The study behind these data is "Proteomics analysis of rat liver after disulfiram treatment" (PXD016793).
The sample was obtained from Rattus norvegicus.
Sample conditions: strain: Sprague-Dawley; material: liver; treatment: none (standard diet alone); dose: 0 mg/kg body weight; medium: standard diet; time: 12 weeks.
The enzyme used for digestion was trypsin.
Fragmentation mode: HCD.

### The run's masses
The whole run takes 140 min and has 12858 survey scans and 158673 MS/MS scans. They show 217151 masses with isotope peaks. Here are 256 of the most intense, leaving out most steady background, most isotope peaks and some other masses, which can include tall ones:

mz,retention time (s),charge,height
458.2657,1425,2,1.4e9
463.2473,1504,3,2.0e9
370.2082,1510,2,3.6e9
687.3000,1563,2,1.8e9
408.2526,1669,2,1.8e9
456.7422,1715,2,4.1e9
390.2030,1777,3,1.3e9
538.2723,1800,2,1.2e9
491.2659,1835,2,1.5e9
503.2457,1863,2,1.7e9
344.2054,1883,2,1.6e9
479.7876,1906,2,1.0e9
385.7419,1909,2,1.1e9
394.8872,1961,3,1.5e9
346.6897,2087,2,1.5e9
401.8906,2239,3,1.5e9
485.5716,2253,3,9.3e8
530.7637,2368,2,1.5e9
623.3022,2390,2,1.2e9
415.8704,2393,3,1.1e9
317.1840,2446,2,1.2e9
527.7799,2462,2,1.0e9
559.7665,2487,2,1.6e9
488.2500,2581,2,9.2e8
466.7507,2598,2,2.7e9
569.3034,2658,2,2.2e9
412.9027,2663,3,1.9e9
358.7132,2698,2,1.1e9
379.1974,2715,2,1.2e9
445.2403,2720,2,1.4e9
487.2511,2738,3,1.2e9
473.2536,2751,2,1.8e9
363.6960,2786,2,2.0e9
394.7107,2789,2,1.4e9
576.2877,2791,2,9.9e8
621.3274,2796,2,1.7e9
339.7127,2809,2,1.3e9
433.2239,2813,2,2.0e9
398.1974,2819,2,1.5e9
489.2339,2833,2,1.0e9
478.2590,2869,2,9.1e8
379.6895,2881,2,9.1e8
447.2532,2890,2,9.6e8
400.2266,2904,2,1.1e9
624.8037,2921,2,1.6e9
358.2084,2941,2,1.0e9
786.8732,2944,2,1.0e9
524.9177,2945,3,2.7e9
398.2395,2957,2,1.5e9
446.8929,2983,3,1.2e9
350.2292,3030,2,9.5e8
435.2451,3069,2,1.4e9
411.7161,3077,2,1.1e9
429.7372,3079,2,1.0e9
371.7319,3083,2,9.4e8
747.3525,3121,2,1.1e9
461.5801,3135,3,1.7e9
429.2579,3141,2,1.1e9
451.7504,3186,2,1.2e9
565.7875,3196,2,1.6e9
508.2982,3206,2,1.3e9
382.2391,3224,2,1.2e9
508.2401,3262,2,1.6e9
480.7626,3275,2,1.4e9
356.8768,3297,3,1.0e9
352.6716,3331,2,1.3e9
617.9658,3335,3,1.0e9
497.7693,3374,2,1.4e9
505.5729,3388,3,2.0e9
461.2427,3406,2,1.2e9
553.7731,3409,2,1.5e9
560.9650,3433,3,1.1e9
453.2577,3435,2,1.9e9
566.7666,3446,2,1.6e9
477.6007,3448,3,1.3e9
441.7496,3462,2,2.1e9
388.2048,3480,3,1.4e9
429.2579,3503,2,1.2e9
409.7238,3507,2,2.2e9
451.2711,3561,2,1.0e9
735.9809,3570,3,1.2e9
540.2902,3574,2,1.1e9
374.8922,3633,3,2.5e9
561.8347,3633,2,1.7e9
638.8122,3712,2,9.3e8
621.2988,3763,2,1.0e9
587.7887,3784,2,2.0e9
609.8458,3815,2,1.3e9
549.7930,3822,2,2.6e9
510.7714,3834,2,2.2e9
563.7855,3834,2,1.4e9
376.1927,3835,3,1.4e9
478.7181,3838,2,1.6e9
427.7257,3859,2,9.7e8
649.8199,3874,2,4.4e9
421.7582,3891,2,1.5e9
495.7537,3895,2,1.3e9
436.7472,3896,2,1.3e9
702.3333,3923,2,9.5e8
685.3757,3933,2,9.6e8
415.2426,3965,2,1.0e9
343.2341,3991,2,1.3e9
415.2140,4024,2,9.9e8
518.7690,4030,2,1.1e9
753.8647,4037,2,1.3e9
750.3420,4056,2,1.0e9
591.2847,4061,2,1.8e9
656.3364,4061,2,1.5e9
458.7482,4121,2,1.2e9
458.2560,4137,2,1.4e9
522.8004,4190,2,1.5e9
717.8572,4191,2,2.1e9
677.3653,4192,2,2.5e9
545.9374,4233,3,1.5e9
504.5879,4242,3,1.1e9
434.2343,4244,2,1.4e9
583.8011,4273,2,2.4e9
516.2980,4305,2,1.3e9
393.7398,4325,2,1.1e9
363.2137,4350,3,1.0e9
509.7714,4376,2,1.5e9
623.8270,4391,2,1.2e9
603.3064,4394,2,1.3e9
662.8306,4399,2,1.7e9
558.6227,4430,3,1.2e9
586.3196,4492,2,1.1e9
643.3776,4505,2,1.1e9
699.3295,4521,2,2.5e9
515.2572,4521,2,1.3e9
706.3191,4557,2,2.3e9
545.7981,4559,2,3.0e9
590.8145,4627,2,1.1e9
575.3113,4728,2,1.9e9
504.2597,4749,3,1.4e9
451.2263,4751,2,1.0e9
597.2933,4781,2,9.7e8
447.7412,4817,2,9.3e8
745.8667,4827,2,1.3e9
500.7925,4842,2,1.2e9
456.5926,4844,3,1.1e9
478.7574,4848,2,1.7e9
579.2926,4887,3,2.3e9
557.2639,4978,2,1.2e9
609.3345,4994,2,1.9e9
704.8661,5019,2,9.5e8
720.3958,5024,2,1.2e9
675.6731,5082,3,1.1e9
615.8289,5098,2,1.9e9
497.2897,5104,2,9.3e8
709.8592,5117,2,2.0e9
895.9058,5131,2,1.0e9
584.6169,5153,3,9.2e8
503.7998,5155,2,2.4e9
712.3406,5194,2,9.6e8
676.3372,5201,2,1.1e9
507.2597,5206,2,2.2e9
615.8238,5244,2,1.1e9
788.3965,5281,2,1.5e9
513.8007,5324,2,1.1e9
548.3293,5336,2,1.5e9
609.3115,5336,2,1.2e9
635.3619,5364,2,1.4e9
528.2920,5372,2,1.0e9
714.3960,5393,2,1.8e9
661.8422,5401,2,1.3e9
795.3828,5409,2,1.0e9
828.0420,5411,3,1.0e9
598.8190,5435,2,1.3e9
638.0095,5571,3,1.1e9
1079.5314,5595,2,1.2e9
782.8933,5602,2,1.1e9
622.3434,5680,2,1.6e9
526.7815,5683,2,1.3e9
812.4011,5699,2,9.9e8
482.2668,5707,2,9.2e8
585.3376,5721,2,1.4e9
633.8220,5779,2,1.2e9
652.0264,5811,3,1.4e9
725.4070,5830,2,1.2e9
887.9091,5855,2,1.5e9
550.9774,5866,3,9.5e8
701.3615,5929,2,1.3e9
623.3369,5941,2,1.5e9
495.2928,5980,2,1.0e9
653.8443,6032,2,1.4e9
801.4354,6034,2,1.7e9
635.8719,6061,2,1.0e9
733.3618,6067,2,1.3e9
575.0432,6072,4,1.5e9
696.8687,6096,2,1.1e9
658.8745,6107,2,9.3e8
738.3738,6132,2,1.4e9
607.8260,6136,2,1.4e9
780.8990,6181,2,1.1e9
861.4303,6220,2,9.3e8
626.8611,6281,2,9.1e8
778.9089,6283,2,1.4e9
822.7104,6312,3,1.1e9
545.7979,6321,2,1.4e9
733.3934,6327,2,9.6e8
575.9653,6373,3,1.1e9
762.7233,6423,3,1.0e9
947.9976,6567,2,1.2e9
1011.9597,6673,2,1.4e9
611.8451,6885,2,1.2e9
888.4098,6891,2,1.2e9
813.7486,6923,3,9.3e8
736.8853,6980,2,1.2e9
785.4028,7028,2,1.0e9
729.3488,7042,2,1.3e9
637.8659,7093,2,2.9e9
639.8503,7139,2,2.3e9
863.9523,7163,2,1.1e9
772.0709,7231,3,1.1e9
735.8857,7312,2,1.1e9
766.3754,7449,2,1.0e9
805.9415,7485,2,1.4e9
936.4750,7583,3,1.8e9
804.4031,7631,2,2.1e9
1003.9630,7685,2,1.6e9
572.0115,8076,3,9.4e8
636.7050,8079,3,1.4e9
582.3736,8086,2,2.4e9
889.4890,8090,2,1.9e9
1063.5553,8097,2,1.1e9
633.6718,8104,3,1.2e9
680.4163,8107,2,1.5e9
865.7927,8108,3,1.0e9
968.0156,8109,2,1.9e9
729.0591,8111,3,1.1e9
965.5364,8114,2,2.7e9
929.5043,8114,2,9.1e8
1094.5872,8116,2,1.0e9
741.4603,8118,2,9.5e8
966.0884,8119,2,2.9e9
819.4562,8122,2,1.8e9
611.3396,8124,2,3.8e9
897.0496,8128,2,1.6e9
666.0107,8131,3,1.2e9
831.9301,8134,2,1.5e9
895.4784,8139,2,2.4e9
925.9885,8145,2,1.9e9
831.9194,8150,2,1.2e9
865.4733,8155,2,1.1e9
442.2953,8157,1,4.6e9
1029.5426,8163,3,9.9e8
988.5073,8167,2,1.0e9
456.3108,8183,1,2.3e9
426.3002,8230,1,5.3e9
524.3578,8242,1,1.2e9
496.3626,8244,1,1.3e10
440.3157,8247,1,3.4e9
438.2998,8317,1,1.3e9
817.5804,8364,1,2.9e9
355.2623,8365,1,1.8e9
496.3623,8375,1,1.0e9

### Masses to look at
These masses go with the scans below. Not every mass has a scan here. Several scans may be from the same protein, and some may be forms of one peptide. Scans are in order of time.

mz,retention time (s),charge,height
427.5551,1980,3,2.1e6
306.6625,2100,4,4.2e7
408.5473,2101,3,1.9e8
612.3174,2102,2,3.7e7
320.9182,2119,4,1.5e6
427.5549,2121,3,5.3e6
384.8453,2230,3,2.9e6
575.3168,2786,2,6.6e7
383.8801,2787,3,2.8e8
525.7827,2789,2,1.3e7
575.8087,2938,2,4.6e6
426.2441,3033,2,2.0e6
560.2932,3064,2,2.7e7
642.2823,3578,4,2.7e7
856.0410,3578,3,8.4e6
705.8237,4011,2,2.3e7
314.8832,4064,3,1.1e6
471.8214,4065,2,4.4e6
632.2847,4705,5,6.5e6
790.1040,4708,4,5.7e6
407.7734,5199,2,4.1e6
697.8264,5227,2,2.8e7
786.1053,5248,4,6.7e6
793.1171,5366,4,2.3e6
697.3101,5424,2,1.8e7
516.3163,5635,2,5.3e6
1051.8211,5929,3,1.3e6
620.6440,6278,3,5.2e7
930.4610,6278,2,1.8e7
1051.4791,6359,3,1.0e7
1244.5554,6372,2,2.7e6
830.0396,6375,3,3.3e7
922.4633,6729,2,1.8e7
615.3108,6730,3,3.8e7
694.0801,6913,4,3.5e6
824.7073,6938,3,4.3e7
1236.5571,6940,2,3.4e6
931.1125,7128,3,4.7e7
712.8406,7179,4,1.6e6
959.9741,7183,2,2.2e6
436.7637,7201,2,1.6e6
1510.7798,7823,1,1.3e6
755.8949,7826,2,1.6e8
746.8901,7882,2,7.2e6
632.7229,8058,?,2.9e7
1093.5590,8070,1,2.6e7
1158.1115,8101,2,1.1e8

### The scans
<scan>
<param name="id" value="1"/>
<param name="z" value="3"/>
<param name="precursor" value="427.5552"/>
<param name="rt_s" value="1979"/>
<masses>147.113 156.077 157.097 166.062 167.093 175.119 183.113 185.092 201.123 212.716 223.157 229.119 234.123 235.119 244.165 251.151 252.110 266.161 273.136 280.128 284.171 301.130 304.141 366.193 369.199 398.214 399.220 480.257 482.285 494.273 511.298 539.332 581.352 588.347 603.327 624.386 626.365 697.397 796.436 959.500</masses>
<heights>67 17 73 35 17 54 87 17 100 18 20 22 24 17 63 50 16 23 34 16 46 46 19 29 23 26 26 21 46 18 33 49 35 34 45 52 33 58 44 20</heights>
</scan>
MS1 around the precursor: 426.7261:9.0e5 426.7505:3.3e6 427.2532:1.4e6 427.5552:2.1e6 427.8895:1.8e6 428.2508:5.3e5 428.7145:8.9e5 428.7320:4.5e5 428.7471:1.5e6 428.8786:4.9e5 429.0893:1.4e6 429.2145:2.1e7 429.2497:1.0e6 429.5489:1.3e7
Ranking:
  SPHYSQVIH[+57.0215]R (probable)
Protein: Methanethiol oxidase (Selenbp1, Q8VIF7)
Labelled peaks:
157.10 a2
175.12 y1
185.09 b2
304.14 b3-H2O
366.19 y8 3+
369.20 y2
480.26 y7 2+
482.29 y3
581.35 y4
796.44 y6
959.50 y7

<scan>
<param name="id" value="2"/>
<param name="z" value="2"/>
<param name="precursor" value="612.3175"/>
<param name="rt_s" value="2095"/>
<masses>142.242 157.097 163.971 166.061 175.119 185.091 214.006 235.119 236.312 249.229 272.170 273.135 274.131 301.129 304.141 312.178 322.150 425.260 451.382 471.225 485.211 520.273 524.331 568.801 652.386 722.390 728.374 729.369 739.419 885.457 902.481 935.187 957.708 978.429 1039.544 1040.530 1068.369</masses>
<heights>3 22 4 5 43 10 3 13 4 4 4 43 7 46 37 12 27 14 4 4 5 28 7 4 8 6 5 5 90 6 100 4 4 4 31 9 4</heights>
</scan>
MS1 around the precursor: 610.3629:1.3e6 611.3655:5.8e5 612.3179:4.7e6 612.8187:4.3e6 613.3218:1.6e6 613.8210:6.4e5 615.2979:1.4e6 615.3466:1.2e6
Relative to scan 1, this peptide measures about 57.02 Da lighter. Recurring here: scan 1's b2 and y1. Shifted by that mass: scan 1's y2 to 312.18, y3 to 425.26, y4 to 524.33, y6 to 739.42, y7 to 902.48.
Ranking:
  SPHYSQVIHR (secure)
Protein: Methanethiol oxidase (Selenbp1, Q8VIF7)
Labelled peaks:
157.10 a2
175.12 y1
185.09 b2
235.12 int(PH)
273.14 int(HY-CO)
301.13 int(HY)
304.14 b3-H2O
312.18 y2
322.15 b3
425.26 y3
485.21 b4
520.27 y8 2+
524.33 y4
568.80 y9 2+
652.39 y5
722.39 y6-NH3
739.42 y6
885.46 y7-NH3
902.48 y7
1039.54 y8

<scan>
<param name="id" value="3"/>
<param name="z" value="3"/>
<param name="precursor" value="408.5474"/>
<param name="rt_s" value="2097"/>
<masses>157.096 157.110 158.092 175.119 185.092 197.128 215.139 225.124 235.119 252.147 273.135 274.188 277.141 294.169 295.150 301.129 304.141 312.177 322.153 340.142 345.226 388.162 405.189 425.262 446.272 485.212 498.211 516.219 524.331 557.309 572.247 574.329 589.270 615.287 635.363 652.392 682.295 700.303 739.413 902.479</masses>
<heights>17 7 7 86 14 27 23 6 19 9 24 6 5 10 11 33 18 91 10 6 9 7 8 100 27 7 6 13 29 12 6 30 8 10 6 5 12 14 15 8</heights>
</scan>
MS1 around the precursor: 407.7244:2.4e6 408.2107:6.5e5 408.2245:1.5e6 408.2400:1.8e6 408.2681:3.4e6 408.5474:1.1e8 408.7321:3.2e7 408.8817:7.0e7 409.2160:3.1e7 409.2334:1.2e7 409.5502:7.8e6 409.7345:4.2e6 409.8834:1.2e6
The same neutral mass as scan 2, at another charge and at about the same time. Recurring here: that scan's b4, y1, y2, y3, y4, y5, y6 and y7.
Ranking:
  SPHYSQVIHR (secure)
Protein: Methanethiol oxidase (Selenbp1, Q8VIF7)
Labelled peaks:
157.10 a2
157.11 y1-H2O
158.09 y1-NH3
175.12 y1
185.09 b2
235.12 int(PH)
273.14 int(HY-CO)
294.17 y2-H2O
295.15 y2-NH3
301.13 int(HY)
304.14 b3-H2O
312.18 y2
322.15 b3
388.16 int(HYS)
425.26 y3
485.21 b4
516.22 int(HYSQ)
524.33 y4
572.25 b5
635.36 y5-NH3
652.39 y5
682.30 b6-H2O
700.30 b6
739.41 y6
902.48 y7

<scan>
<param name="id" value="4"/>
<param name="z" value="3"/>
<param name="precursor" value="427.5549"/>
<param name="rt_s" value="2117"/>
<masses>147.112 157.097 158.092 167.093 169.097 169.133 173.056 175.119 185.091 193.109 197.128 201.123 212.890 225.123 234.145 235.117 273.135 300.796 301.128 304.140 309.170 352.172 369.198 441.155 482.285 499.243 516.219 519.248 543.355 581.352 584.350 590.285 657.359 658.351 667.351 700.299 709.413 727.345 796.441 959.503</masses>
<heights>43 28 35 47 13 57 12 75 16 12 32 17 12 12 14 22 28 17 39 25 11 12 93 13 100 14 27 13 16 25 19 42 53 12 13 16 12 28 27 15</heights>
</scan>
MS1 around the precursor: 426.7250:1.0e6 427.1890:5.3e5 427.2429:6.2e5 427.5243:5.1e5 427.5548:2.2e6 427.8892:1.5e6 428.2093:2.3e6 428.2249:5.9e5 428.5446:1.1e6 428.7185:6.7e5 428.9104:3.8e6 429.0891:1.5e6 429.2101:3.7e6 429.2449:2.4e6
Same precursor as scan 1, but 2 min later. The peaks in common include that scan's b2, y1, y2, y3, y4, y6 and y7.
Ranking:
  SPHYSQVIH[+57.0215]R (probable)
Protein: Methanethiol oxidase (Selenbp1, Q8VIF7)
Labelled peaks:
157.10 a2
158.09 y1-NH3
175.12 y1
185.09 b2
235.12 int(PH)
273.14 int(HY-CO)
301.13 int(HY)
304.14 b3-H2O
352.17 y2-NH3
369.20 y2
482.29 y3
516.22 int(HYSQ)
581.35 y4
700.30 b6
709.41 y5
796.44 y6
959.50 y7

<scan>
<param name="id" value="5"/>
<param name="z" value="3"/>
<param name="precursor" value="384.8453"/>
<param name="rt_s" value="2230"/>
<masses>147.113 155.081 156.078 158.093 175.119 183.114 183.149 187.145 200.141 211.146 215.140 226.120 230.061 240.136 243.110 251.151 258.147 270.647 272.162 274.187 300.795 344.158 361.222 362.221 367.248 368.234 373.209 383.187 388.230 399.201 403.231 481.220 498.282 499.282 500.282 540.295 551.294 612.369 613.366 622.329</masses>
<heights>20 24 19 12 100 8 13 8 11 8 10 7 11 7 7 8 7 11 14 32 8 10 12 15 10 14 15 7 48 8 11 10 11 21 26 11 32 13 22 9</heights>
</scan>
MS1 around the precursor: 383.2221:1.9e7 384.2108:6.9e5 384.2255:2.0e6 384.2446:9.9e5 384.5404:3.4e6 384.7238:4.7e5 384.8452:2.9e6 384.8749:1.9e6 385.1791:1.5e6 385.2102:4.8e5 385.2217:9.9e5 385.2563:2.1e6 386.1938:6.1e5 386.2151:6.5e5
Ranking:
  C[+57.0215]NLGNLHTSH (probable)
Protein: Methanethiol oxidase (Selenbp1, Q8VIF7)
Labelled peaks:
156.08 y1
243.11 y2
344.16 y3
383.19 y7 2+
481.22 y4

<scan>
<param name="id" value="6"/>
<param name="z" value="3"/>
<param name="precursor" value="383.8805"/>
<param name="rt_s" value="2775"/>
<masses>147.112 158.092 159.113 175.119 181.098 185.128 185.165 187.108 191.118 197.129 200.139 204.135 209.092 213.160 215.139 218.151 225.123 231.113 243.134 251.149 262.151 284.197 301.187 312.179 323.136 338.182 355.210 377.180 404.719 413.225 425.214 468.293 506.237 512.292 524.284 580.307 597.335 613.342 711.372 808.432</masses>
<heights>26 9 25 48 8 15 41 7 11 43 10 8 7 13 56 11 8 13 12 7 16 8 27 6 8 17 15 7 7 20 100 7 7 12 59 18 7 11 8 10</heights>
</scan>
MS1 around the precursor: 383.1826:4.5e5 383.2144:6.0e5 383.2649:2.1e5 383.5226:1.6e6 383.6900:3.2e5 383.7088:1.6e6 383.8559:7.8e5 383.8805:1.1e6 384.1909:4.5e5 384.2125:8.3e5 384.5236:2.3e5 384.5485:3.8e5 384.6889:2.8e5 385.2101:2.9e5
Ranking:
  VIEPNEIHAK (secure)
Protein: Methanethiol oxidase (Selenbp1, Q8VIF7)
Labelled peaks:
147.11 y1
185.17 a2
200.14 y2-H2O
213.16 b2
218.15 y2
338.18 y3-NH3
355.21 y3
404.72 y7 2+
468.29 y4
580.31 y5-NH3
597.34 y5
711.37 y6
808.43 y7

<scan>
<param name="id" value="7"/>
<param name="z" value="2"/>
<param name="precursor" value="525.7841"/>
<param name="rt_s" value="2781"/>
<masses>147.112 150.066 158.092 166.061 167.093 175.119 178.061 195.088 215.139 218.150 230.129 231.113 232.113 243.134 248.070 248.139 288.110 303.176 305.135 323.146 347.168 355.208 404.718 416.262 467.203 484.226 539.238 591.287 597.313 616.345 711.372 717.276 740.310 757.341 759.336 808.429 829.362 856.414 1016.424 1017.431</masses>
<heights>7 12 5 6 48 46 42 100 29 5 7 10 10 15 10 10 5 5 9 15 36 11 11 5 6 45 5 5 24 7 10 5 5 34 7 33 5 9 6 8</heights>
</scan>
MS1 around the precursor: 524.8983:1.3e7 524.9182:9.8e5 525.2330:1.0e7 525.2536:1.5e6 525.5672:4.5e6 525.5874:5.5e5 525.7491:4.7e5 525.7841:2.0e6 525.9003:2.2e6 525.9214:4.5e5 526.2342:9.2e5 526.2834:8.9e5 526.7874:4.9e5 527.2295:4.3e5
Against scan 6, the neutral mass is about 99.07 Da lighter. The two peak together, so the shorter may have broken off the longer in the ion source. Recurring here: scan 6's y1, y2, y3, y6, y7 and y7 2+.
Ranking:
  IEPNEIHAK (secure)
Protein: Methanethiol oxidase (Selenbp1, Q8VIF7)
Labelled peaks:
147.11 y1
215.14 a2
218.15 y2
243.13 b2
355.21 y3
404.72 y7 2+
711.37 y6
808.43 y7

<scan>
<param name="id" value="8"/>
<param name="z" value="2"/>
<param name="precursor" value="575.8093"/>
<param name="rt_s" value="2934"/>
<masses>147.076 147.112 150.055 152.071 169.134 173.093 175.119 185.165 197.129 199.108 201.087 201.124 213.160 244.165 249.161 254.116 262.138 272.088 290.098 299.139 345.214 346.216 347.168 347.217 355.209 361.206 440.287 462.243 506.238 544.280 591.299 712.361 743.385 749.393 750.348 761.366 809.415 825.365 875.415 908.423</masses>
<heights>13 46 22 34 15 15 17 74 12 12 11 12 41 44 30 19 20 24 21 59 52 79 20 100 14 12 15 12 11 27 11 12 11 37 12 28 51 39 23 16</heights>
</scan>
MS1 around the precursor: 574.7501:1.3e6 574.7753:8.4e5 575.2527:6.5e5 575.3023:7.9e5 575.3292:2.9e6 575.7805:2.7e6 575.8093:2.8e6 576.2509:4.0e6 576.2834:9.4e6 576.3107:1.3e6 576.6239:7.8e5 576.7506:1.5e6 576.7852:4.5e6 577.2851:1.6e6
Compared with scan 6, this peptide measures about 0.98 Da heavier. Shared peaks include scan 6's b2, y1 and y3. Shifted by that mass: that scan's y6 to 712.36, y7 to 809.42.
Ranking:
  VIEPN[+0.9840]EIHAK (probable)
Protein: Methanethiol oxidase (Selenbp1, Q8VIF7)
Labelled peaks:
147.11 y1
185.17 a2
201.12 y2-NH3
213.16 b2
355.21 y3
712.36 y6
809.42 y7

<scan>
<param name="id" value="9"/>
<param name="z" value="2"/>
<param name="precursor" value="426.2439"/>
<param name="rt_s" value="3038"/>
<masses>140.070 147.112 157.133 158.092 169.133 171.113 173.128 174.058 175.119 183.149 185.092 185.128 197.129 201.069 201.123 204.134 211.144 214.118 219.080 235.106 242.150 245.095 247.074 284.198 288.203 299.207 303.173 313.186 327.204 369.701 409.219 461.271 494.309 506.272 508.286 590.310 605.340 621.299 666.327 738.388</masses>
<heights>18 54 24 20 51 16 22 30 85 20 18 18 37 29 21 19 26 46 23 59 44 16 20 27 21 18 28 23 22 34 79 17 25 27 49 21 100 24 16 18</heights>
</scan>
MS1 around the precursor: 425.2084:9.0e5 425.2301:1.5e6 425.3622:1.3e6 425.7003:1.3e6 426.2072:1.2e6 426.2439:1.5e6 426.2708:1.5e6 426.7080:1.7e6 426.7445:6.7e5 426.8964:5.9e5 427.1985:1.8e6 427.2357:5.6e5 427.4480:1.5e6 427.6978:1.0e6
Ranking:
  LPM[+15.9949]PHLK (probable)
Protein: Methanethiol oxidase (Selenbp1, Q8VIF7) (or a close relative)
Labelled peaks:
147.11 y1
183.15 a2
211.14 b2
369.70 y6 2+
494.31 y4
738.39 y6

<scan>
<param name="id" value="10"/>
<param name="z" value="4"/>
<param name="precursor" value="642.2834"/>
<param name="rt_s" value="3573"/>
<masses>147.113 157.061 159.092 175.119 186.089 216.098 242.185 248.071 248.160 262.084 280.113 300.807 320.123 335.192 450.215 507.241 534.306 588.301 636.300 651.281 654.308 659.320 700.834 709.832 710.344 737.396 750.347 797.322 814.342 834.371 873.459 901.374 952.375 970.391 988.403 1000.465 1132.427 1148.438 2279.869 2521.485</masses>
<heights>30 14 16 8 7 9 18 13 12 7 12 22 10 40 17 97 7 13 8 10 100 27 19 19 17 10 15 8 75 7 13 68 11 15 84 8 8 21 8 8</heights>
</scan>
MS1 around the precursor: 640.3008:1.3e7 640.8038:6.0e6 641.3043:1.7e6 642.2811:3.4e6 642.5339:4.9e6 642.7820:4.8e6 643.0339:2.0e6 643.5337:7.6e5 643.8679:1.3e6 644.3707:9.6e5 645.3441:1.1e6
Ranking:
  LKDELHHSGWNTC[+57.0215]SSC[+57.0215]FGDSTK (secure)
Protein: Methanethiol oxidase (Selenbp1, Q8VIF7)
Labelled peaks:
147.11 y1
159.09 y3-H2O 2+
216.10 int(NT)
242.19 b2
248.07 int(C[+57.0215]S)
248.16 y2
262.08 int(TC[+57.0215])
320.12 int(FGD)
335.19 y3
450.22 y4
507.24 y5
636.30 y6-H2O
654.31 y6
659.32 b11 2+
700.83 b12-H2O 2+
814.34 y7
873.46 b7
901.37 y8
970.39 y9-H2O
988.40 y9
1148.44 y10

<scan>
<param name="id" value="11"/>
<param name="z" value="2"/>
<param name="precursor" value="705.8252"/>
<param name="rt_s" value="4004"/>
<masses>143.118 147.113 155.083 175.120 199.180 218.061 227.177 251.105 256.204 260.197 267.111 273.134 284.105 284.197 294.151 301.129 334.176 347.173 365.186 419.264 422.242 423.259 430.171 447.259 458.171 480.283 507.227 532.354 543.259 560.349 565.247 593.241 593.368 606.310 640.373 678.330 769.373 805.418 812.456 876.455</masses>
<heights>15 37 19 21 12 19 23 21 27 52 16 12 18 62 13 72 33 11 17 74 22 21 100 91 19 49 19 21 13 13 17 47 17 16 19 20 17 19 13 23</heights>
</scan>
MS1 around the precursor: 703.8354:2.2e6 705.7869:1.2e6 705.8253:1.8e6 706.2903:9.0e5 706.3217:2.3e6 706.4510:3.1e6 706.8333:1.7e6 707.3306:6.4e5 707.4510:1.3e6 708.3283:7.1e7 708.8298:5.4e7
Ranking:
  C[+57.0215]GPGYATPLEAM[+15.9949]K (probable)
Protein: Methanethiol oxidase (Selenbp1, Q8VIF7)
Labelled peaks:
147.11 y1
218.06 b2
294.15 y2
365.19 y3
640.37 y6-CH4SO
805.42 y7
812.46 y8-CH4SO
876.46 y8

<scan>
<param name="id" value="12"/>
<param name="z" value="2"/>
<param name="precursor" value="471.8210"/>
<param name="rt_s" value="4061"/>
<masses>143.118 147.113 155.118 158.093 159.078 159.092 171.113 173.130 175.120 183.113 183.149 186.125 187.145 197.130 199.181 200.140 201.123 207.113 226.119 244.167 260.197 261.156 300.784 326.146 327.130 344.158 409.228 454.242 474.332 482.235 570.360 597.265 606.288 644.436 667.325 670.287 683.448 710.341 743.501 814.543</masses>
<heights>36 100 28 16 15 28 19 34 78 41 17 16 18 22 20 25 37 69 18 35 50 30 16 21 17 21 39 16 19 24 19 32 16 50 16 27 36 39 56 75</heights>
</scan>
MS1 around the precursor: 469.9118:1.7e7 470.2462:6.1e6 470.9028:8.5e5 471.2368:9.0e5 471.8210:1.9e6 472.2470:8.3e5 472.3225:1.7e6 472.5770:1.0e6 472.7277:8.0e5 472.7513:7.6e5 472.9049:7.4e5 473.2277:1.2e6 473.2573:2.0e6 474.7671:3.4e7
Ranking:
  KAVGITLIK (secure)
Protein: Glycerol-3-phosphate dehydrogenase [NAD(+)] (Gpd1l, D3ZAP9)
Labelled peaks:
147.11 y1
183.11 b2-NH3
200.14 b2
260.20 y2
474.33 y4
570.36 b6
644.44 y6
683.45 b7
743.50 y7
814.54 y8

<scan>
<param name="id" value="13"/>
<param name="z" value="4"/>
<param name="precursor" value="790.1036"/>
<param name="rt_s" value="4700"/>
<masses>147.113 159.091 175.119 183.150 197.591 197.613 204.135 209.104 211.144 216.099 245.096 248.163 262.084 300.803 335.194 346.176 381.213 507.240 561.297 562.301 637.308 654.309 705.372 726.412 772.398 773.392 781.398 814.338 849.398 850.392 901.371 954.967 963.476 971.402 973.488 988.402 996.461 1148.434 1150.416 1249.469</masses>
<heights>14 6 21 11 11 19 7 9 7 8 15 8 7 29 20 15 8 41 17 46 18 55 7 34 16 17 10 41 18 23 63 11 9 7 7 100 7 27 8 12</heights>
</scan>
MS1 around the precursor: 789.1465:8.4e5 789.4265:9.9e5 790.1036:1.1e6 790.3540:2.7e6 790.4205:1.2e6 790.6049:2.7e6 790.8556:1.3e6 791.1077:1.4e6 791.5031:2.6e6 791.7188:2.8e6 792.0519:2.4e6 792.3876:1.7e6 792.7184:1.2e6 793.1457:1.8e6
Compared with scan 10, this peptide measures about 591.28 Da heavier. The peaks in common include that scan's y2, y3, y5, y6, y7, y8, y9 and y10. Moved by the same mass, divided by the ion's charge: scan 10's b11 2+ to 954.97 (b16 2+ here).
Ranking:
  LPM[+15.9949]PHLKDELHHSGWNTC[+57.0215]SSC[+57.0215]FGDSTK (probable)
Protein: Methanethiol oxidase (Selenbp1, Q8VIF7)
Labelled peaks:
147.11 y1
159.09 Imm-W
183.15 a2
211.14 b2
216.10 int(NT)
245.10 int(PM[+15.9949])
248.16 y2
262.08 int(TC[+57.0215])
335.19 y3
507.24 y5
654.31 y6
705.37 b6
814.34 y7
901.37 y8
954.97 b16 2+
988.40 y9
1148.43 y10
1249.47 y11

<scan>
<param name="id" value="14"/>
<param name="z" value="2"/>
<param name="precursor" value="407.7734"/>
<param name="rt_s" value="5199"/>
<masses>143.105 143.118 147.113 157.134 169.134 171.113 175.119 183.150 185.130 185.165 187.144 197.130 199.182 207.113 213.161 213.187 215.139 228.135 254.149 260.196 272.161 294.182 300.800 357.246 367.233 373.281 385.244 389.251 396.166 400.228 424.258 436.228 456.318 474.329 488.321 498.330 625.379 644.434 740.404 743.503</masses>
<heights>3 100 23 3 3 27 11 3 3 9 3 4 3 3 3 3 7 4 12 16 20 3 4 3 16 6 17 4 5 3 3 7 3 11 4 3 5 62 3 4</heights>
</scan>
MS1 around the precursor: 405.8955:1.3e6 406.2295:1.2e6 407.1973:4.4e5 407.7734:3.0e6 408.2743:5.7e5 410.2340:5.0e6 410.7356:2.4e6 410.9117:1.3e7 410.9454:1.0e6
Against scan 12, the neutral mass is about 128.10 Da lighter. The peaks in common include that scan's y1, y2, y4, y6 and y7.
Ranking:
  AVGITLIK (secure)
Protein: Glycerol-3-phosphate dehydrogenase [NAD(+)] (Gpd1l, D3ZAP9)
Labelled peaks:
143.12 a2
147.11 y1
171.11 b2
187.14 int(IT-CO)
197.13 int(IT-H2O)
215.14 int(IT)
228.14 b3
254.15 int(GIT-H2O)
260.20 y2
272.16 int(GIT)
373.28 y3
385.24 int(GITL)
424.26 b5-H2O
456.32 y4-H2O
474.33 y4
644.43 y6
743.50 y7
Another precursor seems to contribute: GLLVPDHVITR (3+), giving y1 175.12, y3 389.25, y4 488.32, y5 625.38, y6 740.40

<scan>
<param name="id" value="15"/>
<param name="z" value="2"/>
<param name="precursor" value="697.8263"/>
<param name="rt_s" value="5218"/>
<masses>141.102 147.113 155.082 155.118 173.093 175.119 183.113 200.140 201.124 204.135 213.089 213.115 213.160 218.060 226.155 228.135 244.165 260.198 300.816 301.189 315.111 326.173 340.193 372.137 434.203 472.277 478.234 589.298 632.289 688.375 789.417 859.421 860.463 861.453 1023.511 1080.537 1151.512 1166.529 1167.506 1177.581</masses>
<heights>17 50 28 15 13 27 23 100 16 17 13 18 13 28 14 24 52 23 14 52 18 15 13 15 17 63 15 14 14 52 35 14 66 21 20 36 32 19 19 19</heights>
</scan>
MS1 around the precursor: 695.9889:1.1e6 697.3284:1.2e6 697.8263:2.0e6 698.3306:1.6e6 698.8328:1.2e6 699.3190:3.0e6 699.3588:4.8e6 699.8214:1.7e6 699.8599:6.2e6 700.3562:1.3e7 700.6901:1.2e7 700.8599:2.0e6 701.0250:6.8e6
Compared with scan 11, the neutral mass is about 16.00 Da lighter. The peaks in common include scan 11's b2 and y1. Shifted by that mass: that scan's y7 to 789.42, y8 to 860.46.
Ranking:
  C[+57.0215]GPGYATPLEAMK (secure)
Protein: Methanethiol oxidase (Selenbp1, Q8VIF7)
Labelled peaks:
147.11 y1
218.06 b2
315.11 b3
372.14 b4
478.23 y4
589.30 y11 2+
688.38 y6
789.42 y7
860.46 y8
1023.51 y9
1080.54 y10
1177.58 y11

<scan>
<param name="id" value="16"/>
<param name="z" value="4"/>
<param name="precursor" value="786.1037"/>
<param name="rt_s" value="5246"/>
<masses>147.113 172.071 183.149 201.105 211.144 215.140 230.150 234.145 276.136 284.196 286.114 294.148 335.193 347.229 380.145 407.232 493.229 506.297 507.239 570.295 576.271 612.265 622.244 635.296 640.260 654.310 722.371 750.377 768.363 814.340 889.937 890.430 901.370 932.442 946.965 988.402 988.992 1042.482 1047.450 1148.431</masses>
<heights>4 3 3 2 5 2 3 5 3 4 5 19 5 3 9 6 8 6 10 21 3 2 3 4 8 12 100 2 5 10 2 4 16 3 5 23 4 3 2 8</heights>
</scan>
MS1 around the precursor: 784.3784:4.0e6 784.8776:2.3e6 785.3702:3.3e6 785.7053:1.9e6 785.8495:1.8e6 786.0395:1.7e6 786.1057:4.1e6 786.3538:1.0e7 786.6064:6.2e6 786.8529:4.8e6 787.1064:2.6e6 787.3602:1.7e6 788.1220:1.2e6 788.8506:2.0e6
Against scan 13, the neutral mass is about 16.00 Da lighter. Recurring here: scan 13's y1, y3, y5, y6, y7, y8, y9 and y10. Shifted by that mass, divided by the ion's charge: scan 13's b16 2+ to 946.97.
Ranking:
  LPMPHLKDELHHSGWNTC[+57.0215]SSC[+57.0215]FGDSTK (probable)
Protein: Methanethiol oxidase (Selenbp1, Q8VIF7)
Labelled peaks:
147.11 y1
183.15 a2
211.14 b2
230.15 y2-H2O
335.19 y3
507.24 y5
654.31 y6
814.34 y7
889.94 b15 2+
901.37 y8
946.97 b16 2+
988.40 y9
1148.43 y10

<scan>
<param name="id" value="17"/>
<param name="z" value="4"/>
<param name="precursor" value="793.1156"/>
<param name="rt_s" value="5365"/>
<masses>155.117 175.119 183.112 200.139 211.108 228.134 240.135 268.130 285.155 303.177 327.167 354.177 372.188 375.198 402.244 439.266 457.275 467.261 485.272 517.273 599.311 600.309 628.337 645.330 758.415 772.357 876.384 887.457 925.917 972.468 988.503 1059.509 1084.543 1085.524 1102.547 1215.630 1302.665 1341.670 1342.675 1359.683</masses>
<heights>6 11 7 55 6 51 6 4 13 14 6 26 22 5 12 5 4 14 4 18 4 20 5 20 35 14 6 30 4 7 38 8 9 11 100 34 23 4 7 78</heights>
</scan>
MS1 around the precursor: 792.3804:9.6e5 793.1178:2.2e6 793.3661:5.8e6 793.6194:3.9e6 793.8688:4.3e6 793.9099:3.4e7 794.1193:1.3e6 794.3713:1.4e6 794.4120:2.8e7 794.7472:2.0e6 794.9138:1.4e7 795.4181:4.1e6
Ranking:
  C[+57.0215]NLGNLHTSHC[+57.0215]LASGEVM[+15.9949]ISSLGDPQGNGK (uncertain)
Protein: Methanethiol oxidase (Selenbp1, Q8VIF7), if the peptide is right
Labelled peaks:
375.20 y4
600.31 y6
772.36 y8
876.38 b16 2+
925.92 b17 2+
972.47 y10
1059.51 y11

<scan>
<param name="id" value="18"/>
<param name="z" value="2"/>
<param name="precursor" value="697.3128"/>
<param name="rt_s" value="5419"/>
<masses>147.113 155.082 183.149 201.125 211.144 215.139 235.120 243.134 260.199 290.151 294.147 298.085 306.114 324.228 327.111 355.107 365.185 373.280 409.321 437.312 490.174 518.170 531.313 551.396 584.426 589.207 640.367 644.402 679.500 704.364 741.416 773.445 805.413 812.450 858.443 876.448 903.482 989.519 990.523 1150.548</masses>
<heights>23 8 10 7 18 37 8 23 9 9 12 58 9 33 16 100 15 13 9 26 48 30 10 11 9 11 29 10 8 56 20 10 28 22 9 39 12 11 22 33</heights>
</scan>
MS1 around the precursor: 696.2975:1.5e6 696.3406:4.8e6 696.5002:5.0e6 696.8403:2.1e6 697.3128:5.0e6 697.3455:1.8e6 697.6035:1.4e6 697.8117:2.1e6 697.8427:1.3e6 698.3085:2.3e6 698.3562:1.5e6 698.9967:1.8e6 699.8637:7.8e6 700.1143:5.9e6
Against scan 11, this peptide measures about 17.02 Da lighter. The peaks in common include that scan's y1, y2, y3, y7 and y8.
Ranking:
  C[+39.9949]GPGYATPLEAM[+15.9949]K (favoured)
Protein: Methanethiol oxidase (Selenbp1, Q8VIF7), if the peptide is right
Labelled peaks:
147.11 y1
155.08 int(GP)
183.15 int(PL-CO)
211.14 int(PL)
215.14 int(LE-CO)
243.13 int(LE)
294.15 y2
298.09 b3
327.11 a4
355.11 b4
365.19 y3
490.17 a5
518.17 b5
589.21 b6
640.37 y6-CH4SO
704.36 y6
741.42 y7-CH4SO
805.41 y7
812.45 y8-CH4SO
858.44 y8-H2O
876.45 y8

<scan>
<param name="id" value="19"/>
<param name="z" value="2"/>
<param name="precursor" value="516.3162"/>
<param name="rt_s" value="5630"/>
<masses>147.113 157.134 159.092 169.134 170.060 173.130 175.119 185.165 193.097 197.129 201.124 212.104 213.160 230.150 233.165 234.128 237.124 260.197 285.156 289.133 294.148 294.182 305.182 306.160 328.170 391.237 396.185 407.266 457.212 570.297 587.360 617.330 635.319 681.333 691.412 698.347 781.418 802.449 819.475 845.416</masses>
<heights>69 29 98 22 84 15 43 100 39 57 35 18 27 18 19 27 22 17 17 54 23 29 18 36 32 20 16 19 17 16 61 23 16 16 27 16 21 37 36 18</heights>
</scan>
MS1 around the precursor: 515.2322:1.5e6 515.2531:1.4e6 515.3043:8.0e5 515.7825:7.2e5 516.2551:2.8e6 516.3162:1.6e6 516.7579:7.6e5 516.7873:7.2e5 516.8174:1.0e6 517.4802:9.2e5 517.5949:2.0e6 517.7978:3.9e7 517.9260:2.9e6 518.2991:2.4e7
Ranking:
  VLQNGLLFK (probable)
  VIQNGILFK (outside chance)
The I/L forms fit the peaks equally well.
Protein: Glycerol-3-phosphate dehydrogenase [NAD(+)] (Gpd1l, D3ZAP9)
Labelled peaks (first sequence):
147.11 y1
185.17 a2
213.16 b2
285.16 int(NGL)
294.18 y2
407.27 y3
691.41 y6
802.45 y7-NH3
819.48 y7

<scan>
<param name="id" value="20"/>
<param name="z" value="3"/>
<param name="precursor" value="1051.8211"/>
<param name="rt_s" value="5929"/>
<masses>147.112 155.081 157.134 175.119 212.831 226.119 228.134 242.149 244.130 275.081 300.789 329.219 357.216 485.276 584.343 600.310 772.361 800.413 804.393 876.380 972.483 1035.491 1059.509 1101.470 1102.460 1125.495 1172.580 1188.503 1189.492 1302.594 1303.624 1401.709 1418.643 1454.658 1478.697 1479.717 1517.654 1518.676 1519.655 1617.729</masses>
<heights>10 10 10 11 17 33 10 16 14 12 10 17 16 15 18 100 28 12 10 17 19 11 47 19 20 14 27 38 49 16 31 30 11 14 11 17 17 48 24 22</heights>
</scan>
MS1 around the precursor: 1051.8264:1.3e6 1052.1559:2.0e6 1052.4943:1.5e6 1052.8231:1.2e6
Ranking:
  C[+57.0215]NLGNLHTSHC[+57.0215]LASGEVMISSLGDPQGNGK (probable)
Protein: Methanethiol oxidase (Selenbp1, Q8VIF7)
Labelled peaks:
147.11 y1
275.08 b2
600.31 y6
772.36 y8
876.38 b16 2+
972.48 y10
1059.51 y11
1172.58 y12
1303.62 y13
1418.64 b27 2+

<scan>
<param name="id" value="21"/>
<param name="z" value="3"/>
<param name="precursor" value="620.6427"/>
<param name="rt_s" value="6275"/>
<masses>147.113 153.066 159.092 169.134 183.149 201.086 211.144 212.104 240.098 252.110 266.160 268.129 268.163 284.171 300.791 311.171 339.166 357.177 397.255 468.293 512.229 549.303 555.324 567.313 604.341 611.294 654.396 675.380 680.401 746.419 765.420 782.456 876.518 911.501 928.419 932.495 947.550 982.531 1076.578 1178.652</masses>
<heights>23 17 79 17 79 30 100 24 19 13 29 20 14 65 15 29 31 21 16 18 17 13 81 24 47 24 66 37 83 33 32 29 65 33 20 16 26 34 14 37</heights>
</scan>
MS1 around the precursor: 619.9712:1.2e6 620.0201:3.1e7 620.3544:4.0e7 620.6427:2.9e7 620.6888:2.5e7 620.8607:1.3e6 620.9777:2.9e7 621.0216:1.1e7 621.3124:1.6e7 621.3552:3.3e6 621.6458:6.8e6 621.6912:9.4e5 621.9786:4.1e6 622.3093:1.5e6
Ranking:
  HNIM[+15.9949]VSTEWAAPNVFK (secure)
Protein: Methanethiol oxidase (Selenbp1, Q8VIF7)
Labelled peaks:
147.11 y1
159.09 Imm-W
252.11 b2
311.17 int(PNV)
512.23 b4
604.34 y5
611.29 b5
675.38 y6
746.42 y7
928.42 b8
932.50 y8
Another precursor seems to contribute: IPLPTSAPVAEQVSALHK (3+), giving b2 211.14, y2 284.17, y3 397.26, y4 468.29, y5 555.32, y6 654.40, b7 680.40, y7 782.46, b9 876.52, b10 947.55, y9 982.53, y11 1178.65

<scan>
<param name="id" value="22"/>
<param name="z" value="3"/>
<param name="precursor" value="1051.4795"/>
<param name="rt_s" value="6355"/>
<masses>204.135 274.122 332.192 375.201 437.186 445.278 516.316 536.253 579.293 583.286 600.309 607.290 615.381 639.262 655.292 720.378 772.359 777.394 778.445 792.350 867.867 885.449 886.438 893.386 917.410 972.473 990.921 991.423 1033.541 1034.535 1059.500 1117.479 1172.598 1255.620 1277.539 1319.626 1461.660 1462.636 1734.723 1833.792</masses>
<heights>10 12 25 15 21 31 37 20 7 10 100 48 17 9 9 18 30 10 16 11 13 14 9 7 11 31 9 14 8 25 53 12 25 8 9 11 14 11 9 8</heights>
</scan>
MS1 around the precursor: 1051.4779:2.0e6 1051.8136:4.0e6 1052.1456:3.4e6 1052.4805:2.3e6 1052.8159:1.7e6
Ranking:
  C[+57.0215]N[-17.0265]LGNLHTSHC[+57.0215]LASGEVM[+15.9949]ISSLGDPQGNGK (outside chance)
  C[+57.0215]NLGN[-17.0265]LHTSHC[+57.0215]LASGEVM[+15.9949]ISSLGDPQGNGK (outside chance)
The peaks do not settle the modification site.
Protein: Methanethiol oxidase (Selenbp1, Q8VIF7), if the peptide is right
Labelled peaks (first sequence):
204.14 y2
274.12 int(C[+57.0215]L)
375.20 y4
583.29 y6-NH3
600.31 y6
639.26 b11 2+
655.29 b6
772.36 y8
792.35 b7
867.87 b16 2+
885.45 y9
893.39 b8
917.41 b17 2+
972.47 y10
990.92 b18 2+
991.42 b18 2+ 13C
1059.50 y11
1117.48 b10
1172.60 y12
1277.54 b11
1319.63 y13
1461.66 b13
1734.72 b16
1833.79 b17

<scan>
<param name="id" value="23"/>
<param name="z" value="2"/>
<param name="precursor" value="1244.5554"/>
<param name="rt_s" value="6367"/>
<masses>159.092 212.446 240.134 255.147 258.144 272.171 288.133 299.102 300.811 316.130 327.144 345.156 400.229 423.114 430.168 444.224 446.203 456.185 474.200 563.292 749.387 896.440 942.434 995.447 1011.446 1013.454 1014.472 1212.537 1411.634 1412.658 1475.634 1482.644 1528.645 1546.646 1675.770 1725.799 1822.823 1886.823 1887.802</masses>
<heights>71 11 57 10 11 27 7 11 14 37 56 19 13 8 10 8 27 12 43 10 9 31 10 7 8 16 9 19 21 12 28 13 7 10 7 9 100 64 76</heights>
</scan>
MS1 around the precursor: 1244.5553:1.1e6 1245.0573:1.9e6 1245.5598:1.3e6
Ranking:
  GTWEKPGGEAPM[+15.9949]GYDFWYQPR (secure)
Protein: Methanethiol oxidase (Selenbp1, Q8VIF7)
Labelled peaks:
159.09 Imm-W
240.13 int(EK-H2O)
255.15 y2-NH3
258.14 int(EK)
272.17 y2
288.13 int(TW)
316.13 int(WE)
327.14 b3-H2O
345.16 b3
400.23 y3
444.22 int(WEK)
446.20 a4
456.19 b4-H2O
474.20 b4
563.29 y4
749.39 y5
896.44 y6
942.43 b9
995.45 b10-H2O
1013.45 b10
1411.63 y11-CH4SO
1475.63 y11
1528.65 y12-H2O
1822.82 y16-CH4SO
1886.82 y16

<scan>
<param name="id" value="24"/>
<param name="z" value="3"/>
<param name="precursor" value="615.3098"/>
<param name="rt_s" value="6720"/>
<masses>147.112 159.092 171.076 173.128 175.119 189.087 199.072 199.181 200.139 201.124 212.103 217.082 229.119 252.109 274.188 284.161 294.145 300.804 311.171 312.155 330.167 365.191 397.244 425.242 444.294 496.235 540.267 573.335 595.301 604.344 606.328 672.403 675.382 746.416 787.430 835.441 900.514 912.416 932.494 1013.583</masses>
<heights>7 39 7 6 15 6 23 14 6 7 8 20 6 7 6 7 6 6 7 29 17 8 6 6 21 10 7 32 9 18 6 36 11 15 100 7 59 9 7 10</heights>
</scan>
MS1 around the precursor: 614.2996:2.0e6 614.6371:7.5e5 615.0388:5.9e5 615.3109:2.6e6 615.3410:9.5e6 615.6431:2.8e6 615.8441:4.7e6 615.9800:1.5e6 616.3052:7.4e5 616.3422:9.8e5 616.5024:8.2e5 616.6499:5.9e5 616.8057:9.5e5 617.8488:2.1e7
Relative to scan 21, this peptide measures about 16.00 Da lighter. The peaks in common include scan 21's b2, y1, y5, y6, y7 and y8. Shifted by that mass: that scan's b4 to 496.24, b5 to 595.30, b8 to 912.42.
Ranking:
  HNIMVSTEWAAPNVFK (secure)
Protein: Methanethiol oxidase (Selenbp1, Q8VIF7)
Labelled peaks:
147.11 y1
159.09 Imm-W
252.11 b2
311.17 int(PNV)
365.19 b3
496.24 b4
595.30 b5
604.34 y5
675.38 y6
746.42 y7
912.42 b8
932.49 y8

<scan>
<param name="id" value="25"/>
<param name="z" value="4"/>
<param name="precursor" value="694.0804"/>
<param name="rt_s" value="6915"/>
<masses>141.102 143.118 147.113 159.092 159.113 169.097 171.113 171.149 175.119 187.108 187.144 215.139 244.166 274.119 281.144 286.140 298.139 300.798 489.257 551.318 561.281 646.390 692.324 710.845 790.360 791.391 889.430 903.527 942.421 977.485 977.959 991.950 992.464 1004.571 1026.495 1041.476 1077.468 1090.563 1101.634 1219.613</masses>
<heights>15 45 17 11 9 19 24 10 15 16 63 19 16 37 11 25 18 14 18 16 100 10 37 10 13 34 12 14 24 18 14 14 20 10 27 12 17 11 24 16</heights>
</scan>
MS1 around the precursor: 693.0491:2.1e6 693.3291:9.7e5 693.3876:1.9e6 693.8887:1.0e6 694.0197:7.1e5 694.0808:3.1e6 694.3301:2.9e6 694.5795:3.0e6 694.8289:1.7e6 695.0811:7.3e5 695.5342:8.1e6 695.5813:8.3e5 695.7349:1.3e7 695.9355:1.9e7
Ranking:
  D[-18.0106]GFNPAHVEAGLYGSHIHVWDWQR (outside chance)
Protein: Methanethiol oxidase (Selenbp1, Q8VIF7), if the peptide is right
Labelled peaks:
159.09 Imm-W
175.12 y1
274.12 a3
489.26 y3
561.28 y8-H2O 2+
710.85 y11 2+
790.36 y5
889.43 y6
977.49 y16 2+
992.46 b19 2+
1026.50 y7
1077.47 b11

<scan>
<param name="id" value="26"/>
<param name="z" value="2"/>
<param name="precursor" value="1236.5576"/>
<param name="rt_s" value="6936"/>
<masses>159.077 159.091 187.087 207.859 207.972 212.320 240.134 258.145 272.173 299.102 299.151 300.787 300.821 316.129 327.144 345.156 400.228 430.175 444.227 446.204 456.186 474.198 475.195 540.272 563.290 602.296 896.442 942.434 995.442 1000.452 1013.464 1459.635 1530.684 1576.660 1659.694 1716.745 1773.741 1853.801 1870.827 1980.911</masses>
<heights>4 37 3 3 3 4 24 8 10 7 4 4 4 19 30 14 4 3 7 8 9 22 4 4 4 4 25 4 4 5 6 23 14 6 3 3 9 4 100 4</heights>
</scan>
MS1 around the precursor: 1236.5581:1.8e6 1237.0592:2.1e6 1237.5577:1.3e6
Against scan 23, this peptide measures about 16.00 Da lighter. Recurring here: that scan's b3, b4, b9, b10, y2, y3, y4 and y6. Moved by the same mass: that scan's y11 to 1459.64, y16 to 1870.83.
Ranking:
  GTWEKPGGEAPMGYDFWYQPR (secure)
Protein: Methanethiol oxidase (Selenbp1, Q8VIF7)
Labelled peaks:
159.08 b2
159.09 Imm-W
240.13 int(EK-H2O)
258.15 int(EK)
272.17 y2
316.13 int(WE)
327.14 b3-H2O
345.16 b3
400.23 y3
444.23 int(WEK)
446.20 a4
456.19 b4-H2O
474.20 b4
563.29 y4
602.30 b5
896.44 y6
942.43 b9
995.44 b10-H2O
1013.46 b10
1459.64 y11
1530.68 y12
1576.66 b15
1659.69 y13
1716.75 y14
1773.74 y15
1853.80 y16-NH3
1870.83 y16
1980.91 y17-H2O

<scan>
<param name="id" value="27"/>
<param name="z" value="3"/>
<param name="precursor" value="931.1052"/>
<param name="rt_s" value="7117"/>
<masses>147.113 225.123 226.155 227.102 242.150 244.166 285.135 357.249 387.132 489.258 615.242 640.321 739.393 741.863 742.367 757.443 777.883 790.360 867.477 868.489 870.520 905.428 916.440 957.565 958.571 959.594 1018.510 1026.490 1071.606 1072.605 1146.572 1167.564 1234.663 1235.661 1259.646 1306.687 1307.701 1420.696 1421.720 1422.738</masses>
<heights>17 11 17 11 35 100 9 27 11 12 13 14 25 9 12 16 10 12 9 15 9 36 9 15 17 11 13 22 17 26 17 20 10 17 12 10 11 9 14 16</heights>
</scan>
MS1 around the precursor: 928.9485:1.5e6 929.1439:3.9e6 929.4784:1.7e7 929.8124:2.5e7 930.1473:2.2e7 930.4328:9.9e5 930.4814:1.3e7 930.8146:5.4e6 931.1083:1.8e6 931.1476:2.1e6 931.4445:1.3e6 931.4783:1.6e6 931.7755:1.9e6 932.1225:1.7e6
Ranking:
  DGFNPAHVEAGLYGSHIHVWDWQR (uncertain)
Protein: Methanethiol oxidase (Selenbp1, Q8VIF7), if the peptide is right
Labelled peaks:
489.26 y3
790.36 y5
1018.51 y17-NH3 2+
1026.49 y7
1420.70 y11

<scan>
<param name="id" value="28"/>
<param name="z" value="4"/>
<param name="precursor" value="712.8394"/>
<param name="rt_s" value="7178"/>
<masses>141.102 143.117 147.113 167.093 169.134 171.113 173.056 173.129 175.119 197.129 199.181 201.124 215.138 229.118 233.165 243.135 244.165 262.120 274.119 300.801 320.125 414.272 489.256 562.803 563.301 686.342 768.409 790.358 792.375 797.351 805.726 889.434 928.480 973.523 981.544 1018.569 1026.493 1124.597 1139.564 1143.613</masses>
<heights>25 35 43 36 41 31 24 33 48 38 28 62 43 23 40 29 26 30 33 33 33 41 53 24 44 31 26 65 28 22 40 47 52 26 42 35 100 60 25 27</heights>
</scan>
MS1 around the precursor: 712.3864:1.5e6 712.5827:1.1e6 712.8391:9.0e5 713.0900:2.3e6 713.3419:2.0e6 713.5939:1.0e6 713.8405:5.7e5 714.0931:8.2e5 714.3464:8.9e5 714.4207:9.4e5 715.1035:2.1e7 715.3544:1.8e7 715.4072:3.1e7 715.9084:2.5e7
Ranking:
  DGFNPAH[+57.0215]VEAGLYGSHIHVWDWQR (outside chance)
Protein: Methanethiol oxidase (Selenbp1, Q8VIF7), if the peptide is right
Labelled peaks:
173.06 b2
175.12 y1
320.13 b3
489.26 y3
790.36 y5
792.38 y12 2+
805.73 y20 3+
889.43 y6
1026.49 y7
1139.56 y8

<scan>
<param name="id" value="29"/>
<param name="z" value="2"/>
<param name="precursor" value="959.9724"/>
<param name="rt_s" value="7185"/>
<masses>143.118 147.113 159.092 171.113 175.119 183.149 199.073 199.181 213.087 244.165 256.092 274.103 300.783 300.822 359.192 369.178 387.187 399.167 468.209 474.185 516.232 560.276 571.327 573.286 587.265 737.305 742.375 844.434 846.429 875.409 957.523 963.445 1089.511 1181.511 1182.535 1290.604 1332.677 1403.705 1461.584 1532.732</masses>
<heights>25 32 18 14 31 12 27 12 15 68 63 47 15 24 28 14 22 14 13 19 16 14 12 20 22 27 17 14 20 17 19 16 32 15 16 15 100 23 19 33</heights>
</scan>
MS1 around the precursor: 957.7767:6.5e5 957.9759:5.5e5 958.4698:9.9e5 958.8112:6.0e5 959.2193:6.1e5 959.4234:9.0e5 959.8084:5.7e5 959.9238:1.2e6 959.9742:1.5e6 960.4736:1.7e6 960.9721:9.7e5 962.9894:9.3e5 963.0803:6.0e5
Ranking:
  N[+0.9840]TGIEAPDYLATVDVDPK (probable)
Protein: Methanethiol oxidase (Selenbp1, Q8VIF7)
Labelled peaks:
143.12 int(GI-CO)
147.11 y1
171.11 int(GI)
199.07 b2-H2O
213.09 int(PD)
244.17 y2
256.09 b3-H2O
274.10 b3
359.19 y3
369.18 b4-H2O
387.19 b4
516.23 b5
573.29 y5
587.27 b6
844.43 y8
957.52 y9
1332.68 y12
1403.71 y13
1532.73 y14

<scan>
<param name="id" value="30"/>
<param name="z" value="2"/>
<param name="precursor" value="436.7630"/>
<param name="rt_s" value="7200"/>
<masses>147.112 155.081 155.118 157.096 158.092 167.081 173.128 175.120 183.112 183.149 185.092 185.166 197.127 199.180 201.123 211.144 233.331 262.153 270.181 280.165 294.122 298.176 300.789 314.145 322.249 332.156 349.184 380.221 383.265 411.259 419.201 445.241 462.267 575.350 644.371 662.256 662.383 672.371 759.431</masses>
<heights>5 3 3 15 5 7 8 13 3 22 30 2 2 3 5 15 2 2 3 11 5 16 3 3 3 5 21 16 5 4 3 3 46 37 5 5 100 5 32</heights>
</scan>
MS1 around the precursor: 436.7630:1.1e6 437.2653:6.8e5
Ranking:
  LPSIISSR (secure)
Protein: Methanethiol oxidase (Selenbp1, Q8VIF7)
Labelled peaks:
157.10 int(PS-CO)
158.09 y1-NH3
167.08 int(PS-H2O)
173.13 int(SI-CO)
175.12 y1
183.11 int(SI-H2O)
183.15 a2
185.09 int(PS)
201.12 int(SI)
211.14 b2
262.15 y2
270.18 a3
280.17 b3-H2O
298.18 b3
332.16 y3-NH3
349.18 y3
380.22 y7 2+
383.27 a4
411.26 b4
445.24 y4-NH3
462.27 y4
575.35 y5
644.37 y6-H2O
662.38 y6
759.43 y7

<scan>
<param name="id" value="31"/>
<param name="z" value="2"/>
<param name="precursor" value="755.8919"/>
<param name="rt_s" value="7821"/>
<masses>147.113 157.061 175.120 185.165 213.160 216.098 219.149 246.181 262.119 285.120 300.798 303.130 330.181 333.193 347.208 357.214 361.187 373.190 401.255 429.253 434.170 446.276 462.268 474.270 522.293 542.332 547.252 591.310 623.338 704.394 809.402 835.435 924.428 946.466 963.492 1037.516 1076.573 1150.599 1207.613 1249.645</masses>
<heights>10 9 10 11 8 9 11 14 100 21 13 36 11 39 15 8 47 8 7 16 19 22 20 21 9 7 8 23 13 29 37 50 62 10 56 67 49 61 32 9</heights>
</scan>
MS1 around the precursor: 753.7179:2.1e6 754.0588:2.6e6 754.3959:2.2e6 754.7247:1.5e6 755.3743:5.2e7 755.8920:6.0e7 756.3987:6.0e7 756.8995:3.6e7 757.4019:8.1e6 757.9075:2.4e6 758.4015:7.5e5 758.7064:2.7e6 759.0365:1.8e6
Ranking:
  GGFVLLDGETFEVK (secure)
Protein: Methanethiol oxidase (Selenbp1, Q8VIF7)
Labelled peaks:
147.11 y1
185.17 int(VL-CO)
213.16 int(VL)
246.18 y2
262.12 b3
333.19 a4
357.21 y3-H2O
361.19 b4
446.28 a5
474.27 b5
522.29 y4
623.34 y5
809.40 y7
924.43 y8
1037.52 y9
1150.60 y10

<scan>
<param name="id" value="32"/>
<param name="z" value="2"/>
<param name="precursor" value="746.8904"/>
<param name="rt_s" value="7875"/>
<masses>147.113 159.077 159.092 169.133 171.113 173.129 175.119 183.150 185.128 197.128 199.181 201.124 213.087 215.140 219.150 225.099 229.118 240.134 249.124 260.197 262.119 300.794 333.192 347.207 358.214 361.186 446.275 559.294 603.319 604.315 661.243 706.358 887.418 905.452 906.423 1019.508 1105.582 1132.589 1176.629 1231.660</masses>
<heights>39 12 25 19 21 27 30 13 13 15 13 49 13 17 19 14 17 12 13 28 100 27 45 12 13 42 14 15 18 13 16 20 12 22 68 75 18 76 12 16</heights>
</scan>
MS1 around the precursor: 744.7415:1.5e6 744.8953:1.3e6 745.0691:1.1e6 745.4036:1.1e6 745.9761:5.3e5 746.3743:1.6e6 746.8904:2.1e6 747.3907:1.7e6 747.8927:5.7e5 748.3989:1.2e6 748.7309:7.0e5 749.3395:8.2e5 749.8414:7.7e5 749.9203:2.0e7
Ranking:
  GGFVLLD[-18.0106]GETFEVK (outside chance)
  GGFVLLDGET[-18.0106]FEVK (outside chance)
The peaks do not settle the modification site.
Protein: Methanethiol oxidase (Selenbp1, Q8VIF7), if the peptide is right
Labelled peaks (first sequence):
147.11 y1
262.12 b3
333.19 a4
361.19 b4
906.42 y8
1019.51 y9
1132.59 y10
1231.66 y11

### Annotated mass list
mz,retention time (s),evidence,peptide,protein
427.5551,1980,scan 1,SPHYSQVIH[+57.0215]R,Selenbp1
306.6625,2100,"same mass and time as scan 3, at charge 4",SPHYSQVIHR,Selenbp1
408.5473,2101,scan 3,SPHYSQVIHR,Selenbp1
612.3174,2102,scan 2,SPHYSQVIHR,Selenbp1
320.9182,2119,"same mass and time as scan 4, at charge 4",SPHYSQVIH[+57.0215]R,Selenbp1
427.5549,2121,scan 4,SPHYSQVIH[+57.0215]R,Selenbp1
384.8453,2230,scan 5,C[+57.0215]NLGNLHTSH,Selenbp1
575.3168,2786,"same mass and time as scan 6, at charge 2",VIEPNEIHAK,Selenbp1
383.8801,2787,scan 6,VIEPNEIHAK,Selenbp1
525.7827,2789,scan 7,IEPNEIHAK,Selenbp1
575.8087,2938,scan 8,VIEPN[+0.9840]EIHAK,Selenbp1
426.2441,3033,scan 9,LPM[+15.9949]PHLK,Selenbp1 (or a close relative)
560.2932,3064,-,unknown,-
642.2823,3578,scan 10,LKDELHHSGWNTC[+57.0215]SSC[+57.0215]FGDSTK,Selenbp1
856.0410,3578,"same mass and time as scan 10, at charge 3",LKDELHHSGWNTC[+57.0215]SSC[+57.0215]FGDSTK,Selenbp1
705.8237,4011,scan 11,C[+57.0215]GPGYATPLEAM[+15.9949]K,Selenbp1
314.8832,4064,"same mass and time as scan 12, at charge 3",KAVGITLIK,Gpd1l
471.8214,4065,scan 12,KAVGITLIK,Gpd1l
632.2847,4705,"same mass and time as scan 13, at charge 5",LPM[+15.9949]PHLKDELHHSGWNTC[+57.0215]SSC[+57.0215]FGDSTK,Selenbp1
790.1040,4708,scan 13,LPM[+15.9949]PHLKDELHHSGWNTC[+57.0215]SSC[+57.0215]FGDSTK,Selenbp1
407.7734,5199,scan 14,AVGITLIK,Gpd1l
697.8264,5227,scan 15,C[+57.0215]GPGYATPLEAMK,Selenbp1
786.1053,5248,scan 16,LPMPHLKDELHHSGWNTC[+57.0215]SSC[+57.0215]FGDSTK,Selenbp1
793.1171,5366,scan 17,C[+57.0215]NLGNLHTSHC[+57.0215]LASGEVM[+15.9949]ISSLGDPQGNGK (uncertain),"Selenbp1, if the peptide is right"
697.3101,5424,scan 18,C[+39.9949]GPGYATPLEAM[+15.9949]K (uncertain),"Selenbp1, if the peptide is right"
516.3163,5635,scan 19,VLQNGLLFK,Gpd1l
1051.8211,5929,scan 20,C[+57.0215]NLGNLHTSHC[+57.0215]LASGEVMISSLGDPQGNGK,Selenbp1
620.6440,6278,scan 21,HNIM[+15.9949]VSTEWAAPNVFK,Selenbp1
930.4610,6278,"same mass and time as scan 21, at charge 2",HNIM[+15.9949]VSTEWAAPNVFK,Selenbp1
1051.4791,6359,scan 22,C[+57.0215]N[-17.0265]LGNLHTSHC[+57.0215]LASGEVM[+15.9949]ISSLGDPQGNGK (only a guess),"Selenbp1, if the peptide is right"
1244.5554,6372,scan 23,GTWEKPGGEAPM[+15.9949]GYDFWYQPR,Selenbp1
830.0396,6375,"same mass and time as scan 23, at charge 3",GTWEKPGGEAPM[+15.9949]GYDFWYQPR,Selenbp1
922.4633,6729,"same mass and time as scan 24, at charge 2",HNIMVSTEWAAPNVFK,Selenbp1
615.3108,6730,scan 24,HNIMVSTEWAAPNVFK,Selenbp1
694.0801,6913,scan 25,D[-18.0106]GFNPAHVEAGLYGSHIHVWDWQR (only a guess),"Selenbp1, if the peptide is right"
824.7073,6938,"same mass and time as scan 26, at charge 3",GTWEKPGGEAPMGYDFWYQPR,Selenbp1
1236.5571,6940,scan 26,GTWEKPGGEAPMGYDFWYQPR,Selenbp1
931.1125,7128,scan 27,DGFNPAHVEAGLYGSHIHVWDWQR (uncertain),"Selenbp1, if the peptide is right"
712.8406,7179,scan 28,DGFNPAH[+57.0215]VEAGLYGSHIHVWDWQR (only a guess),"Selenbp1, if the peptide is right"
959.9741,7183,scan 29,N[+0.9840]TGIEAPDYLATVDVDPK,Selenbp1
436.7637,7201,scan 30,LPSIISSR,Selenbp1
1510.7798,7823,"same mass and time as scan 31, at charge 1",GGFVLLDGETFEVK,Selenbp1
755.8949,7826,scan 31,GGFVLLDGETFEVK,Selenbp1
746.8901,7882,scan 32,GGFVLLD[-18.0106]GETFEVK (only a guess),"Selenbp1, if the peptide is right"
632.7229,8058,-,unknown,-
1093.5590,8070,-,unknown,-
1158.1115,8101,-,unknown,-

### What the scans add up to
- Scans 1, 2, 3, 4, 5, 6, 7, 8, 9, 10, 11, 13, 15, 16, 20, 21, 23, 24, 26, 29, 30 and 31: 14 peptides of Methanethiol oxidase (Selenbp1, Q8VIF7). These scans cover residues 8-20, 35-89, 96-103 and 121-211 of its 472 residues. 1 of the peptides could also come from a close relative. Scans 17, 18, 22, 25, 27, 28 and 32 may belong here too.
- Scans 12, 14 and 19: 3 peptides of Glycerol-3-phosphate dehydrogenase [NAD(+)] (Gpd1l, D3ZAP9). These scans cover residues 114-122 and 172-180 of its 351 residues.